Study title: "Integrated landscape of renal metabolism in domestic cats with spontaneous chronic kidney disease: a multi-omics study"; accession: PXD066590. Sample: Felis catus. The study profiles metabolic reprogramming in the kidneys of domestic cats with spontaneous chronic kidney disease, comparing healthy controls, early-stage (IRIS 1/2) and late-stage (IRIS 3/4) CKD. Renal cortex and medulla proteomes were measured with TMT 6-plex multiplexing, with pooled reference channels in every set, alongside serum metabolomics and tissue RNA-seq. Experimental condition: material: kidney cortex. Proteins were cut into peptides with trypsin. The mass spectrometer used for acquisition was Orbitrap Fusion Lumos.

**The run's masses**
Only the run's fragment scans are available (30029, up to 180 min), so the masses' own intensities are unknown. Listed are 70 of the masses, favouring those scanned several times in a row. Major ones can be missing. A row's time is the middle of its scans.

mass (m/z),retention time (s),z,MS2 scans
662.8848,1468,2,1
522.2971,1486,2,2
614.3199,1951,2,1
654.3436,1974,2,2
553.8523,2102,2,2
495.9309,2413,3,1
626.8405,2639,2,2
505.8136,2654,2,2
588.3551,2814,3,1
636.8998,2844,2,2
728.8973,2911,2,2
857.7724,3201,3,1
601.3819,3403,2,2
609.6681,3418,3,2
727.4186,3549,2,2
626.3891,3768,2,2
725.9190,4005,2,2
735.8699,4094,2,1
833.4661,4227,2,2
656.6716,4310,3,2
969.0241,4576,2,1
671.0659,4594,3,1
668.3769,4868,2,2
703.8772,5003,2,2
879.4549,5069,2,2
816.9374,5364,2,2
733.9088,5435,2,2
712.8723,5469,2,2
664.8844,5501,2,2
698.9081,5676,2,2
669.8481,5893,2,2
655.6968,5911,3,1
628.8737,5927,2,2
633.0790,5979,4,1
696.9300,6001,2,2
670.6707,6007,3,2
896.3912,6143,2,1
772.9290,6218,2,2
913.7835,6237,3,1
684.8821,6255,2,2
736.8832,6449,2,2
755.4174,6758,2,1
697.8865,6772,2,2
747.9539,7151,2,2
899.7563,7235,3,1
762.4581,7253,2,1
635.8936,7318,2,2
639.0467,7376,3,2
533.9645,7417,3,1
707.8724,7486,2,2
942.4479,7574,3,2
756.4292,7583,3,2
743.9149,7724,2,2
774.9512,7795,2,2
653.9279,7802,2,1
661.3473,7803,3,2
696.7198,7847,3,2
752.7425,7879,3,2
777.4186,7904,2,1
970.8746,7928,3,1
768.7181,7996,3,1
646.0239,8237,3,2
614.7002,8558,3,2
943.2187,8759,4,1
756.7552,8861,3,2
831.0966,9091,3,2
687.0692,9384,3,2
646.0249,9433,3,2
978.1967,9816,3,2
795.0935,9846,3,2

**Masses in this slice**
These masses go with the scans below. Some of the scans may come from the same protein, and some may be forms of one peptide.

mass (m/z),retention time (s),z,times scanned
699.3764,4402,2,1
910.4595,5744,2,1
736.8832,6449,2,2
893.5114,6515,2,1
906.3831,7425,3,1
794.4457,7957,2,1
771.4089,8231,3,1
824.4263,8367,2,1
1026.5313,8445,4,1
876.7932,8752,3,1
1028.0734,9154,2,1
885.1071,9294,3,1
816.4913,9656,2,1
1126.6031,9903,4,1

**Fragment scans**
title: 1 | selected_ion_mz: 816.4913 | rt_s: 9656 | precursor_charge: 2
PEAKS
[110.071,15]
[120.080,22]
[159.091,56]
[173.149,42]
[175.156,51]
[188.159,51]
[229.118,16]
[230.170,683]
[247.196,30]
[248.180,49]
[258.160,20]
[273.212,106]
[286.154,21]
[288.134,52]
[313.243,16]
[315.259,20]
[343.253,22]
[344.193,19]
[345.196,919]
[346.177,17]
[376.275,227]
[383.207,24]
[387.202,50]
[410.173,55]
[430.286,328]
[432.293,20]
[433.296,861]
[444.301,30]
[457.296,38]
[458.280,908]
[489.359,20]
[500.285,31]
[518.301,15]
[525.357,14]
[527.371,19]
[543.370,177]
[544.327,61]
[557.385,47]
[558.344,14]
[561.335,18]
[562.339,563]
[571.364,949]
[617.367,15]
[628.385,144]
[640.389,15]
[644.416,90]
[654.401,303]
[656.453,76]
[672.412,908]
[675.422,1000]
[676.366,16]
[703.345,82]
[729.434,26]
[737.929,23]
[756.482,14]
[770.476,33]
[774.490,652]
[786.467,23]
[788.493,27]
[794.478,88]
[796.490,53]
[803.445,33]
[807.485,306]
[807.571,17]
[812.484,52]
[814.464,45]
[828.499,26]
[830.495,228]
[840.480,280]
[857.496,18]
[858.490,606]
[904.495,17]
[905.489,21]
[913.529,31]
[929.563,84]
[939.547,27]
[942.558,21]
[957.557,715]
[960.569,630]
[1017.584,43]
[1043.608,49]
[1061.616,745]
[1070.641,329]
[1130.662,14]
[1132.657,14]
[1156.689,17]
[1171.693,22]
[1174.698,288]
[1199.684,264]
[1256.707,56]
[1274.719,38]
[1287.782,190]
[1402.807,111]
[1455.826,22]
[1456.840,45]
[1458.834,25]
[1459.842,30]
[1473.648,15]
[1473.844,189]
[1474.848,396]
Identified fragments:
376.28 → y1 +K(tmt)
433.30 → y2 +G
562.34 → y3 +E
675.42 → y4 +L
774.49 → y5 +V
960.57 → y6 +W
1061.62 → y7 +T
1174.70 → y8 +L
1287.78 → y9 +L
345.20 → b1 +(tmt)-D
458.28 → b2 +L
571.36 → b3 +L
672.41 → b4 +T
858.49 → b5 +W
957.56 → b6 +V
1070.64 → b7 +L
1199.68 → b8 +E
1256.71 → b9 +G
544.33 → y3-18
756.48 → y5-18
942.56 → y6-18
1043.61 → y7-18
1156.69 → y8-18
654.40 → b4-18
840.48 → b5-18
939.55 → b6-18
430.29 → a2
543.37 → a3
644.42 → a4
830.50 → a5
929.56 → a6
1171.69 → a8
807.49 → parent-18^2
258.16 → int. WV-28
286.15 → int. WV
288.13 → int. TW
387.20 → int. TWV
500.29 → int. LTWV
159.09 → imm W
230.17 → tag ion
Candidate: (tmt)-DLLTWVLEGK(tmt) (prob. 0.99)
Protein: Prostaglandin reductase 1 (PTGR1, A0ABI7WHF4)

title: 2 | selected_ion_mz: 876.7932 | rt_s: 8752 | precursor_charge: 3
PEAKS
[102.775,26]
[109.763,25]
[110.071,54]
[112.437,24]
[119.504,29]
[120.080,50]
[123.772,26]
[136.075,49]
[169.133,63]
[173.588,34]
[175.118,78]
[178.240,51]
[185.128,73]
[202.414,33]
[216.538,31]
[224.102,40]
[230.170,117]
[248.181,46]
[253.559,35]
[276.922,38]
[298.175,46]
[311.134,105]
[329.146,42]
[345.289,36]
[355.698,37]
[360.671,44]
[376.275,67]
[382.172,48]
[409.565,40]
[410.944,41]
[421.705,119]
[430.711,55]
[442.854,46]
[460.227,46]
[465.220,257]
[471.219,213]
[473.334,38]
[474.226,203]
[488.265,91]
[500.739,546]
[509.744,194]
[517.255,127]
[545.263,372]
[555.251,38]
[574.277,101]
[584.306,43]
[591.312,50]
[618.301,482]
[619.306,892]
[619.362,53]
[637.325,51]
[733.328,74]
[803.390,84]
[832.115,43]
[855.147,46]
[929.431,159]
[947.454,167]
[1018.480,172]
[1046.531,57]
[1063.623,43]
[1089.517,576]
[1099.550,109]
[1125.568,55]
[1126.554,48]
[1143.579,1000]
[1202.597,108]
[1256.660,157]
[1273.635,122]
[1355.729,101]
Identified fragments:
175.12 → y1 +R
517.26 → y4 +PMN
618.30 → y5 +T
733.33 → y6 +D
1046.53 → y9 +VTL
1143.58 → y10 +P
1256.66 → y11 +L
1355.73 → y12 +V
488.27 → b3 +(tmt)-NSG
619.31 → b4 +M
803.39 → b6 +PS
1018.48 → b9 +GSA
1089.52 → b10 +A
1202.60 → b11 +I
1273.64 → b12 +A
1125.57 → y10-18
1126.55 → y10-17
929.43 → b8-18
591.31 → a4
185.13 → int. AI
298.18 → int. PVT
329.15 → int. PSGS
471.22 → int. PSGSAA
230.17 → tag ion
Candidate: (tmt)-NSGMPSGSAAIAVLPVTLDTPMNR (prob. 0.99)
Protein: Dihydropteridine reductase (QDPR, A0ABI7Z0V0)

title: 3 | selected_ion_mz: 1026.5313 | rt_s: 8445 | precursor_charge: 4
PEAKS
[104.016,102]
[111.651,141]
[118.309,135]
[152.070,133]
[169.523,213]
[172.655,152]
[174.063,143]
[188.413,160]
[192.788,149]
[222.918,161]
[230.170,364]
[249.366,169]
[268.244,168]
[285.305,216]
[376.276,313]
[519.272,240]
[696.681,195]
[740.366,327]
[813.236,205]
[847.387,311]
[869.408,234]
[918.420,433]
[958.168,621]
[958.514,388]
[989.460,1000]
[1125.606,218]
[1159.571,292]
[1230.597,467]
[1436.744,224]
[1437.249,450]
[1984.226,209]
Identified fragments:
740.37 → y8
869.41 → y9 +E
1436.74 → y27^2
958.17 → y27^3
847.39 → b5
918.42 → b6 +A
989.46 → b7 +A
1159.57 → b9 +IG
1230.60 → b10 +A
230.17 → tag ion
1437.25 → y27^2 M+1
Candidate: (tmt)-EEETEAAIGAPPAATEGPETK(tmt)PVLMALAEGPGAEGPR selected as M+1 (prob. 0.60) / other (prob. 0.40)
Protein: Tripartite motif containing 28 (TRIM28, A0ABI8APN6), if the peptide is right

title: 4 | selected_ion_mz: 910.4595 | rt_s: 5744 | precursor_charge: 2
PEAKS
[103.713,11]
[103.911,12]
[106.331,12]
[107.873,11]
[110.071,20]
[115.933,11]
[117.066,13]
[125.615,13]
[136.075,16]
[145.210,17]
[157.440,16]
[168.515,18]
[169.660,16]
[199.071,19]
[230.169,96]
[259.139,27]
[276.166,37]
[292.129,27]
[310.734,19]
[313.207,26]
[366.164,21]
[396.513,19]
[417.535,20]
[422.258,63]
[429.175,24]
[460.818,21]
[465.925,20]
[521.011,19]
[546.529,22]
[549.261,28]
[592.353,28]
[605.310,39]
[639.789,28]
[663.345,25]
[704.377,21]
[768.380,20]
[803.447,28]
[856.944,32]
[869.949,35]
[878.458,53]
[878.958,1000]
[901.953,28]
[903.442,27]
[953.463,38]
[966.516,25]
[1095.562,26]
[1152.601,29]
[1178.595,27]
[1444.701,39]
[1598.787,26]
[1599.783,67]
Identified fragments:
276.17 → y2 +TR
549.26 → y5 +GSE
953.46 → y8 +YQI
768.38 → b4
259.14 → y2-17
605.31 → b3-64
704.38 → b4-64
803.45 → b5-64
966.52 → b6-64
878.46 → parent-64^2
901.95 → parent-17^2
136.08 → imm Y
230.17 → tag ion
Candidate: (tmt)-M(ox)YEVVYQIGSETR (prob. 0.90)
Protein: Prenylcysteine oxidase 1 (PCYOX1, A0ABI7X930)

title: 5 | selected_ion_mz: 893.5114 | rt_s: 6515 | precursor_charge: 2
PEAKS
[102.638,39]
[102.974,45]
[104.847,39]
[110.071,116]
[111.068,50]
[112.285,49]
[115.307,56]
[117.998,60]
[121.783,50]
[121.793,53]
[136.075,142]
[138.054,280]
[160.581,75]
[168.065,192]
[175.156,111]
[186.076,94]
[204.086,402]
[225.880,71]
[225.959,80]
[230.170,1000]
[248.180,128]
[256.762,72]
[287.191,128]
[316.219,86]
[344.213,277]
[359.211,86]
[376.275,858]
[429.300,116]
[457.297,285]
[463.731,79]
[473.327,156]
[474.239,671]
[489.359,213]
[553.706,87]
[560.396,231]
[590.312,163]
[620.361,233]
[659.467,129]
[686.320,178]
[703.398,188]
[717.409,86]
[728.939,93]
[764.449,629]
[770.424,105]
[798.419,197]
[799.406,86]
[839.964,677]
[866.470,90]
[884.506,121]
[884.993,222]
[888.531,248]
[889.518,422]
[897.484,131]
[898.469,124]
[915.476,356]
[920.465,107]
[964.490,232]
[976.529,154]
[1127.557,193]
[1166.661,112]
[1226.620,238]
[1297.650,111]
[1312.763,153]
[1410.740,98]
Identified fragments:
376.28 → y1 +K(tmt)
489.36 → y2 +I
560.40 → y3 +A
659.47 → y4 +V
1166.66 → y8
344.21 → b1 +(tmt)-N
457.30 → b2 +L
620.36 → b3 +Y
964.49 → b6 +TNE
1127.56 → b7 +Y
1226.62 → b8 +V
1297.65 → b9 +A
1410.74 → b10 +I
703.40 → b4-18
316.22 → a1
429.30 → a2
884.51 → parent-18^2
884.99 → parent-17^2
136.08 → imm Y
230.17 → tag ion
Candidate: (tmt)-NLYTNEYVAIK(tmt) (prob. 0.99)
Protein: non-specific serine/threonine protein kinase (CSNK1G1, A0ABI7ZMJ4)

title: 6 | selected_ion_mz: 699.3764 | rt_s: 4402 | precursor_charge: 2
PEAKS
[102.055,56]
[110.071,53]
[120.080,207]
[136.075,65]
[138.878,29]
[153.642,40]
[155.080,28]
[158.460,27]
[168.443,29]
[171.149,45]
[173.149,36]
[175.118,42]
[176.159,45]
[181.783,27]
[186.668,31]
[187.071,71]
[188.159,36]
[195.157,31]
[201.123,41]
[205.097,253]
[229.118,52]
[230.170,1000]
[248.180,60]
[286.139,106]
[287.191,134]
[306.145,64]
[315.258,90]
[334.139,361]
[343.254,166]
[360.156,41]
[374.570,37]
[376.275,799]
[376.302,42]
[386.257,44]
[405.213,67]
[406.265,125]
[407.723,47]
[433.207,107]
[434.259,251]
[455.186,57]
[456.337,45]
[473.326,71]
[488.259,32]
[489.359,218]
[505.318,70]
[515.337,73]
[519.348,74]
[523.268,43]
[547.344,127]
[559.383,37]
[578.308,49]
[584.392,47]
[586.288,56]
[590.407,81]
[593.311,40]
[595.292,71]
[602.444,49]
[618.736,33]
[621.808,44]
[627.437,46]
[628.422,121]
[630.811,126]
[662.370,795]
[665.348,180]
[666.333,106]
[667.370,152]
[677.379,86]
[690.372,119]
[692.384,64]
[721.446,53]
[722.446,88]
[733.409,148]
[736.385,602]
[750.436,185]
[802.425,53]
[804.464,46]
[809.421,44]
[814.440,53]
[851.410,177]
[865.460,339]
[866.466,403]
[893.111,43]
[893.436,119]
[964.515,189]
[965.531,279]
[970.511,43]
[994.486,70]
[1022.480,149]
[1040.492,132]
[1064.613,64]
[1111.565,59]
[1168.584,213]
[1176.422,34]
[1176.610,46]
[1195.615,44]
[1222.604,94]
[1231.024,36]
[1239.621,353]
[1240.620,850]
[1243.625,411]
Identified fragments:
376.28 → y1 +K(tmt)
505.32 → y2 +E
665.35 → y3 +C(cam)
736.39 → y4 +A
851.41 → y5 +D
1111.57 → y7 +FL
287.19 → b1 +(tmt)-G
434.26 → b2 +F
547.34 → b3 +L
662.37 → b4 +D
733.41 → b5 +A
893.44 → b6 +C(cam)
1022.48 → b7 +E
406.27 → a2
519.35 → a3
994.49 → a7
690.37 → parent-18^2
102.06 → imm E
120.08 → imm F
230.17 → tag ion
Candidate: (tmt)-GFLDAC(cam)EK(tmt) (prob. 0.99)
Protein: Elongation factor G, mitochondrial (GFM1, A0ABI7WXX5)

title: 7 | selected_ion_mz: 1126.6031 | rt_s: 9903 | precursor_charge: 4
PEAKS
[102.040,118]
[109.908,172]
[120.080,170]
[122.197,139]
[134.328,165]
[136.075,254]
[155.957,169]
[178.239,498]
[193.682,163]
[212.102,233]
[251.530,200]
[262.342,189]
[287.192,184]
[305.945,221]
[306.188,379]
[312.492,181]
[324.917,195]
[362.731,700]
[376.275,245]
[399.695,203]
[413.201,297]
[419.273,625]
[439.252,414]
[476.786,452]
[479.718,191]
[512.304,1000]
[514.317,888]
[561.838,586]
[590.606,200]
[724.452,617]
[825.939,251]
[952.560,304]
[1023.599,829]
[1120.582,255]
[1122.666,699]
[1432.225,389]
Identified fragments:
376.28 → y1 +K(tmt)
287.19 → b1 +(tmt)-G
514.32 → b3 +VQ
724.45 → b5 +PL
952.56 → b7 +LD
1023.60 → b8 +A
1122.67 → b9 +V
413.20 → int. PSEV
439.25 → int. PLLD
136.08 → imm Y
Candidate: (tmt)-GVQPLLDAVLEYLPNPSEVQNYAILNQDDDSK(tmt)EK(tmt) selected as M+1 (prob. 0.40) / (tmt)-GVQPLLDAVLEYLPNPSEVQNYAILN(deam)QDDDSK(tmt)EK(tmt) (prob. 0.10) / other (prob. 0.50)
The extra dalton could be deamidation or an isotope peak.
Protein: Elongation factor G, mitochondrial (GFM1, A0ABI7WXX5), if the peptide is right

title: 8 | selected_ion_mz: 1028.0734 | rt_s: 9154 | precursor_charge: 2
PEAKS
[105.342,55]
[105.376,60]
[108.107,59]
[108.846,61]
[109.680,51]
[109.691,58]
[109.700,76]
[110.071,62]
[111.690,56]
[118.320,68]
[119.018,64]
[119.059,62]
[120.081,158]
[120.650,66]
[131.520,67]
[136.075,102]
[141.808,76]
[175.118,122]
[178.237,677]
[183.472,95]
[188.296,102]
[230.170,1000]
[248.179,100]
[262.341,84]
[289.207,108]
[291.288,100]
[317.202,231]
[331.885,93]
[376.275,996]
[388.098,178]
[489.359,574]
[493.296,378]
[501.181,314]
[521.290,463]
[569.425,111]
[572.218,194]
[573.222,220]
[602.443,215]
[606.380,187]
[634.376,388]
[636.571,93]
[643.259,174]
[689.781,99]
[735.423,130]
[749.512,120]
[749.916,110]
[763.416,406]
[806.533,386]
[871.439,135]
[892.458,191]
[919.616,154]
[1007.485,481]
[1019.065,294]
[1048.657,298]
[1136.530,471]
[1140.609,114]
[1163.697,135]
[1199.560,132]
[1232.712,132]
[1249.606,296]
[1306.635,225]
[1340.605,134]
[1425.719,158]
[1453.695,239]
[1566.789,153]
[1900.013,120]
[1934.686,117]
Identified fragments:
376.28 → y1 +K(tmt)
489.36 → y2 +L
602.44 → y3 +I
749.51 → y4 +F
806.53 → y5 +G
919.62 → y6 +L
1048.66 → y7 +E
1163.70 → y8 +D
317.20 → b1 +(tmt)-S
521.29 → b3 +GF
634.38 → b4 +I
763.42 → b5 +E
892.46 → b6 +E
1007.49 → b7 +D
1136.53 → b8 +E
1249.61 → b9 +L
1306.64 → b10 +G
1453.70 → b11 +F
1566.79 → b12 +I
289.21 → a1
493.30 → a3
606.38 → a4
735.42 → a5
1019.07 → parent-18^2
120.08 → imm F
230.17 → tag ion
Candidate: (tmt)-SGFIEEDELGFILK(tmt) (prob. 0.99)
Protein: Parvalbumin alpha (PVALB, P80079)

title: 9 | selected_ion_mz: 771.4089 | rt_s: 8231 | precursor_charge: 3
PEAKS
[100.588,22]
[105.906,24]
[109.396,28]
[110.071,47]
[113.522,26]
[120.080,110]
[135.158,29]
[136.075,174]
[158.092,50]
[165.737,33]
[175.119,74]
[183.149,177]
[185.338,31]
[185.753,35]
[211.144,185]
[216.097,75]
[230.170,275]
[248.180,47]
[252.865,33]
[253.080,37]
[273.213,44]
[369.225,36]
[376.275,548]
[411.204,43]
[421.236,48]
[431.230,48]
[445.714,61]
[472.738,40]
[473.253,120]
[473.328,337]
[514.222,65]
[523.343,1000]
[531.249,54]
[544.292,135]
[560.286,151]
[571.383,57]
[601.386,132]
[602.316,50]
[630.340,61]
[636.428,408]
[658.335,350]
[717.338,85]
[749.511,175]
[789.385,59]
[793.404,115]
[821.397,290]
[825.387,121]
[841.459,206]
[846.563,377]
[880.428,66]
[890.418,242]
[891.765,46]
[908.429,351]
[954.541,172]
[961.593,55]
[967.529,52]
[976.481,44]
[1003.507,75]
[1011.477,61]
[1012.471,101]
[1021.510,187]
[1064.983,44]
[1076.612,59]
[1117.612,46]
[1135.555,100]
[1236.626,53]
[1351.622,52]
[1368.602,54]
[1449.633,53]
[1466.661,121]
Identified fragments:
376.28 → y1 +K(tmt)
523.34 → y2 +F
636.43 → y3 +I
749.51 → y4 +L
846.56 → y5 +P
961.59 → y6 +D
1076.61 → y7 +D
473.25 → b2 +(tmt)-DQ
544.29 → b3 +A
658.34 → b4 +N
821.40 → b5 +Y
908.43 → b6 +S
1021.51 → b7 +L
1135.56 → b8 +N
1351.62 → b10 +TD
1466.66 → b11 +D
890.42 → b6-18
1003.51 → b7-18
1449.63 → b11-17
630.34 → a4
793.40 → a5
183.15 → int. PL-28
211.14 → int. PL
216.10 → int. NT
120.08 → imm F
136.08 → imm Y
230.17 → tag ion
Candidate: (tmt)-DQANYSLNTDDPLIFK(tmt) (prob. 0.99)
Protein: Adenosine deaminase (ADA, A0ABI7YI20)
Apparently also in the isolation window: (tmt)-AWDDFFPGSDR/2 at m/z 771.36, with y1 175.12, y5 531.25, b3 602.32, b4 717.34, y7 825.39, b6 1011.48

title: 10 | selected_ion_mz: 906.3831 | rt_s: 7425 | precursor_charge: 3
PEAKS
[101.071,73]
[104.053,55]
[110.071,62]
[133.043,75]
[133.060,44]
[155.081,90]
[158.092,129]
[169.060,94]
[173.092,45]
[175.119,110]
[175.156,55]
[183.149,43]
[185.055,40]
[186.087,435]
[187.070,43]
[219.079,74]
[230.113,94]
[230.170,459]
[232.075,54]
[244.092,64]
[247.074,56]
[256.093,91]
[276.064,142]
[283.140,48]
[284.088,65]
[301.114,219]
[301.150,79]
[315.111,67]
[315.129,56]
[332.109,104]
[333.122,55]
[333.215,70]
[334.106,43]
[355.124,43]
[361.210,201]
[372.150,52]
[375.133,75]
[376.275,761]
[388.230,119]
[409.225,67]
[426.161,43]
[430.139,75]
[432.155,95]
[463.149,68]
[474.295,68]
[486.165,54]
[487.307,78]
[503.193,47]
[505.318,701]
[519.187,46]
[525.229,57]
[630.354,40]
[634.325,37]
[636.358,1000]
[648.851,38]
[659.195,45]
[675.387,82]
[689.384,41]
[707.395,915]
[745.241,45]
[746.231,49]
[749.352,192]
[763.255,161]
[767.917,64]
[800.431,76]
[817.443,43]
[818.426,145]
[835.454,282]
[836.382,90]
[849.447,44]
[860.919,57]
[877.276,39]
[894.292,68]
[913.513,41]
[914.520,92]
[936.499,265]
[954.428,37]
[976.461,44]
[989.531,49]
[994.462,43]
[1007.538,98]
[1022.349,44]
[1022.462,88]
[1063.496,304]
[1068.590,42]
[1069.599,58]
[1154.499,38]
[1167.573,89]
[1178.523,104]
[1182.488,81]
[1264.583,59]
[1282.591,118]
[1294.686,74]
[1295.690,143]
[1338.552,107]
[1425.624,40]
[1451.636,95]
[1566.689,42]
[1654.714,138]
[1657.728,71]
Identified fragments:
376.28 → y1 +K(tmt)
505.32 → y2 +E
636.36 → y3 +M
707.40 → y4 +A
835.45 → y5 +Q
936.50 → y6 +T
1007.54 → y7 +A
1167.57 → y8 +C(cam)
1282.59 → y9 +D
186.09 → b2 +NA
301.11 → b3 +D
432.16 → b4 +M
519.19 → b5 +S
763.26 → b7 +ED
894.29 → b8 +M
1022.35 → b9 +Q
487.31 → y2-18
689.38 → y4-18
817.44 → y5-18
818.43 → y5-17
409.23 → y5-18^2
989.53 → y7-18
1264.58 → y9-18
169.06 → b2-17
284.09 → b3-17
745.24 → b7-18
746.23 → b7-17
877.28 → b8-17
158.09 → a2
155.08 → int. AT-18
173.09 → int. AT
187.07 → int. AD
219.08 → int. MS
230.11 → int. TQ
232.08 → int. C(cam)A
244.09 → int. QD
247.07 → int. DM
276.06 → int. DC(cam)
283.14 → int. ATQ-18
301.15 → int. ATQ
315.11 → int. C(cam)AT-18
315.13 → int. QDA
332.11 → int. SED
333.12 → int. C(cam)AT
334.11 → int. DMS
372.15 → int. QQD
375.13 → int. DMQ
463.15 → int. DMSE
503.19 → int. DMQQ
101.07 → imm Q
104.05 → imm M
133.04 → imm C(cam)
230.17 → tag ion
Candidate: NADMSEDMQQDAVDC(cam)ATQAMEK(tmt) (prob. 0.99)
Protein: Dynein light chain (A0ABI7ZLH7)

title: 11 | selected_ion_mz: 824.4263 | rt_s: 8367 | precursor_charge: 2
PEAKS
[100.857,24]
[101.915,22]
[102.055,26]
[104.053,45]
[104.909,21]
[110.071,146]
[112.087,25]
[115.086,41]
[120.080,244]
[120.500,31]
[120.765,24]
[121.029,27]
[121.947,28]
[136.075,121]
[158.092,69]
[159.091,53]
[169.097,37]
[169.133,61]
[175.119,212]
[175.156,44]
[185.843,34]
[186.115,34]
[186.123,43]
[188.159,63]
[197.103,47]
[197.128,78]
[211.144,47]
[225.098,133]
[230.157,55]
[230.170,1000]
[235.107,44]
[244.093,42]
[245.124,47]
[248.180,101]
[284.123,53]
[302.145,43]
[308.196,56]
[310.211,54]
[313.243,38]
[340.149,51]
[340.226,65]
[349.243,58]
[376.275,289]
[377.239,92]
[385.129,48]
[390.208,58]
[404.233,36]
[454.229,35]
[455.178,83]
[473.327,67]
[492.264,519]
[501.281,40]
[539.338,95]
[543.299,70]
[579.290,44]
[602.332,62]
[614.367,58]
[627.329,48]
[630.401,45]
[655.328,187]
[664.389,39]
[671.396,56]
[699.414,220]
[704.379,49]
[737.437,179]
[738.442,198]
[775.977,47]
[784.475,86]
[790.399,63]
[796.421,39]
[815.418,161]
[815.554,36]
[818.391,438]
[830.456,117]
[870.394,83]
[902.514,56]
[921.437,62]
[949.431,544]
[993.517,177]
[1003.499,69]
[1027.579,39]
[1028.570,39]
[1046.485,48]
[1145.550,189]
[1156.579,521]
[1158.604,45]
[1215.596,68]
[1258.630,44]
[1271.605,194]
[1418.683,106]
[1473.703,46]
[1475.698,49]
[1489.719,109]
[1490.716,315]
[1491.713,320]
Identified fragments:
175.12 → y1 +R
390.21 → y4 +AGS
699.41 → y7 +PVI
830.46 → y8 +M
993.52 → y9 +Y
1156.58 → y10 +Y
1271.61 → y11 +D
377.24 → b1 +(tmt)-F
492.26 → b2 +D
655.33 → b3 +Y
818.39 → b4 +Y
949.43 → b5 +M
1046.49 → b6 +P
1145.55 → b7 +V
1258.63 → b8 +I
158.09 → y1-17
245.12 → y2-17
302.15 → y3-17
349.24 → a1
627.33 → a3
790.40 → a4
921.44 → a5
815.42 → parent-18^2
169.13 → int. PV-28
197.13 → int. PV
310.21 → int. PVI
104.05 → imm M
112.09 → imm R-17
120.08 → imm F
136.08 → imm Y
230.17 → tag ion
Candidate: (tmt)-FDYYMPVIAGSR (prob. 0.99)
Protein: Adenosine deaminase (ADA, A0ABI7YI20)

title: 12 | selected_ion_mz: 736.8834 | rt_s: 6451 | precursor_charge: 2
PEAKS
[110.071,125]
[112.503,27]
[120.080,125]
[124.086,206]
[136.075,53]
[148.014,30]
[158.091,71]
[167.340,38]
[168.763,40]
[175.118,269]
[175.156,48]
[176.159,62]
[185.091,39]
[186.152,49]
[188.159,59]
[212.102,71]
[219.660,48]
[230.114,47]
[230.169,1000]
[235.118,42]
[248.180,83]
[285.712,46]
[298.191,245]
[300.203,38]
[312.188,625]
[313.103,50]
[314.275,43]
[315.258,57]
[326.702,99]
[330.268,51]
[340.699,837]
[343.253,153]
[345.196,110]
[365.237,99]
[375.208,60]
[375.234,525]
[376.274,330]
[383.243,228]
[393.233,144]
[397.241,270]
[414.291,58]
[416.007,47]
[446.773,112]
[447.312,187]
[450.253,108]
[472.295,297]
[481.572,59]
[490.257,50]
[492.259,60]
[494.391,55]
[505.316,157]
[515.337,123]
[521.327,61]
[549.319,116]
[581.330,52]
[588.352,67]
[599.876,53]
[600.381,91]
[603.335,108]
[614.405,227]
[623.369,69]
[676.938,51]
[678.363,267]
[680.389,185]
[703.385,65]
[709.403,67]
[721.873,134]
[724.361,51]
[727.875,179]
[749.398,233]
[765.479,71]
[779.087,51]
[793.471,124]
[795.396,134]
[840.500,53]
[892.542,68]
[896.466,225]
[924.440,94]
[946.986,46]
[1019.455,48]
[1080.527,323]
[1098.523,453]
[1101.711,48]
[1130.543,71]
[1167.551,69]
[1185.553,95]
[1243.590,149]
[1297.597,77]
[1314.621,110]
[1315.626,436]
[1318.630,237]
Identified fragments:
175.12 → y1 +R
375.23 → y3 +SL
490.26 → y4 +D
724.36 → y6 +FS
795.40 → y7 +A
924.44 → y8 +E
1080.53 → y10 +GV
393.23 → b1 +(tmt)-Y
450.25 → b2 +G
549.32 → b3 +V
678.36 → b4 +E
749.40 → b5 +A
896.47 → b6 +F
1098.52 → b8 +SD
1185.55 → b9 +S
158.09 → y1-17
1167.55 → b9-18
365.24 → a1
521.33 → a3
727.88 → parent-18^2
120.08 → imm F
136.08 → imm Y
230.17 → tag ion
Candidate: (tmt)-YGVEAFSDSLR (prob. 0.99)
Protein: Retinol dehydrogenase 16 (RDH16, A0ABI7Y505)

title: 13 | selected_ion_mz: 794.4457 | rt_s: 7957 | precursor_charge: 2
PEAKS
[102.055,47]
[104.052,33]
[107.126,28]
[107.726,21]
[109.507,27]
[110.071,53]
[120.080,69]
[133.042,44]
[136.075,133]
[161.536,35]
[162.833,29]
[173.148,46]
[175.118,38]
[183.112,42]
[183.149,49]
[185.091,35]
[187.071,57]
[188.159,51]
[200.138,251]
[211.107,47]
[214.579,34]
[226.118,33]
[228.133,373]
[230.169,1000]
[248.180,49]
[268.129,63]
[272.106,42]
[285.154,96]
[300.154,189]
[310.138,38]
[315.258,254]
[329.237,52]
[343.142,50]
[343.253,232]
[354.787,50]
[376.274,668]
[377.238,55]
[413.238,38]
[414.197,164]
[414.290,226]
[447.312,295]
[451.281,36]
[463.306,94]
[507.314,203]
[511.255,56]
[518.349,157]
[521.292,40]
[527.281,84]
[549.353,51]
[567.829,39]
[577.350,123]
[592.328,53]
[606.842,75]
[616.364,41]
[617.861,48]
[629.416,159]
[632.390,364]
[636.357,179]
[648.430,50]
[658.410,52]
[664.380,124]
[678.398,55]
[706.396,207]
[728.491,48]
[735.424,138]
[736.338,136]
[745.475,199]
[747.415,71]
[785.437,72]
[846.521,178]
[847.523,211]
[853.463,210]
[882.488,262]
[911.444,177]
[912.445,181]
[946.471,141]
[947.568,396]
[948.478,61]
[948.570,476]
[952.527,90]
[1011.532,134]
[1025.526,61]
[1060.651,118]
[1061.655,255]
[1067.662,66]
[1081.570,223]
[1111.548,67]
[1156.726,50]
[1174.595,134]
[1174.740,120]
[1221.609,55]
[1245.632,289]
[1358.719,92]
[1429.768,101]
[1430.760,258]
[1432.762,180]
Identified fragments:
376.27 → y1 +K(tmt)
507.31 → y2 +M
636.36 → y3 +E
735.42 → y4 +V
882.49 → y5 +F
1011.53 → y6 +E
1174.60 → y7 +Y
1245.63 → y8 +A
343.25 → b1 +(tmt)-I
414.29 → b2 +A
577.35 → b3 +Y
706.40 → b4 +E
853.46 → b5 +F
952.53 → b6 +V
1081.57 → b7 +E
315.26 → a1
549.35 → a3
678.40 → a4
785.44 → parent-18^2
102.06 → imm E
104.05 → imm M
120.08 → imm F
136.08 → imm Y
230.17 → tag ion
Candidate: (tmt)-IAYEFVEMK(tmt) (prob. 0.99)
Protein: Adenosine deaminase (ADA, A0ABI7YI20)

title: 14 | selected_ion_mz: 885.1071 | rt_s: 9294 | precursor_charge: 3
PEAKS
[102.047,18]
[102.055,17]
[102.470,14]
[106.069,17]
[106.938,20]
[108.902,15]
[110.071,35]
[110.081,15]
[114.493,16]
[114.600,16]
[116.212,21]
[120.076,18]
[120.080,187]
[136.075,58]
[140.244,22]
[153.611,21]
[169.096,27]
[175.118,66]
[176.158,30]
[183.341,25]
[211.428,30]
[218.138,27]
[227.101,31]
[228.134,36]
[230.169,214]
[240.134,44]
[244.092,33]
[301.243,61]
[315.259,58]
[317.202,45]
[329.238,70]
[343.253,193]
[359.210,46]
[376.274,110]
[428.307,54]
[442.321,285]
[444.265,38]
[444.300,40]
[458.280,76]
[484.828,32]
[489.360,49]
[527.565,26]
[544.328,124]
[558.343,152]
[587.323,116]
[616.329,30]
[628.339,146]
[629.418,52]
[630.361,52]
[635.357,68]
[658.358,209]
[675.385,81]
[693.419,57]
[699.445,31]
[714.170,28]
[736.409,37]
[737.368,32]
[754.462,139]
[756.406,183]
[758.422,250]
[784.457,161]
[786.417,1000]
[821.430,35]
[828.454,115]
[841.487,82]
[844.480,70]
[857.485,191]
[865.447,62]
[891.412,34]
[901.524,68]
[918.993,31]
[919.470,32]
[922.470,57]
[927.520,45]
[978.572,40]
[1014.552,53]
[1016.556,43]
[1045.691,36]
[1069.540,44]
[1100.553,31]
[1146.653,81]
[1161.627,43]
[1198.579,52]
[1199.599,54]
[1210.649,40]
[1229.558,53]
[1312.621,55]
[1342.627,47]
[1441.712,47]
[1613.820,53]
Identified fragments:
376.27 → y1 +K(tmt)
489.36 → y2 +L
693.42 → y4 +GM(ox)
1210.65 → y9
359.21 → b1 +(tmt)-E
635.36 → b3 +YI
736.41 → b4 +T
865.45 → b5 +E
922.47 → b6 +G
1069.54 → b7 +F
1198.58 → b8 +E
1312.62 → b9 +N
629.42 → y4-64
1146.65 → y9-64
102.06 → imm E
120.08 → imm F
136.08 → imm Y
230.17 → tag ion
Candidate: (tmt)-EYITEGFENMPAAFMGM(ox)LK(tmt) (prob. 0.85) / other (prob. 0.15)
Protein: Prostaglandin reductase 1 (PTGR1, A0ABI7WHF4)

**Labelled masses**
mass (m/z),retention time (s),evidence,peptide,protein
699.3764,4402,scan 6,(tmt)-GFLDAC(cam)EK(tmt),GFM1
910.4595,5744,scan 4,(tmt)-M(ox)YEVVYQIGSETR,PCYOX1
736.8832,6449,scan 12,(tmt)-YGVEAFSDSLR,RDH16
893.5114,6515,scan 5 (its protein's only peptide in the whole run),(tmt)-NLYTNEYVAIK(tmt),CSNK1G1 (rests on one peptide)
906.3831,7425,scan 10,NADMSEDMQQDAVDC(cam)ATQAMEK(tmt),Dynein light chain (A0ABI7ZLH7)
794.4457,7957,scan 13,(tmt)-IAYEFVEMK(tmt),ADA
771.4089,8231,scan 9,(tmt)-DQANYSLNTDDPLIFK(tmt),ADA
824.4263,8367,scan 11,(tmt)-FDYYMPVIAGSR,ADA
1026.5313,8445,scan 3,(tmt)-EEETEAAIGAPPAATEGPETK(tmt)PVLMALAEGPGAEGPR selected as M+1 (uncertain),"TRIM28, if the peptide is right"
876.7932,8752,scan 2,(tmt)-NSGMPSGSAAIAVLPVTLDTPMNR,QDPR
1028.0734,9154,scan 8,(tmt)-SGFIEEDELGFILK(tmt),PVALB
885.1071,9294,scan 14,(tmt)-EYITEGFENMPAAFMGM(ox)LK(tmt),PTGR1
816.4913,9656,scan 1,(tmt)-DLLTWVLEGK(tmt),PTGR1
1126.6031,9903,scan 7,(tmt)-GVQPLLDAVLEYLPNPSEVQNYAILNQDDDSK(tmt)EK(tmt) selected as M+1 (only a guess),"GFM1, if the peptide is right"

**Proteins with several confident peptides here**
- Scans 1 and 14: 2 peptides of Prostaglandin reductase 1 (PTGR1, A0ABI7WHF4). These scans cover residues 293-302 and 307-325 of its 336 residues.
- Scans 9, 11 and 13: 3 peptides of Adenosine deaminase (ADA, A0ABI7YI20). These scans cover residues 65-76, 82-90 and 286-301 of its 363 residues.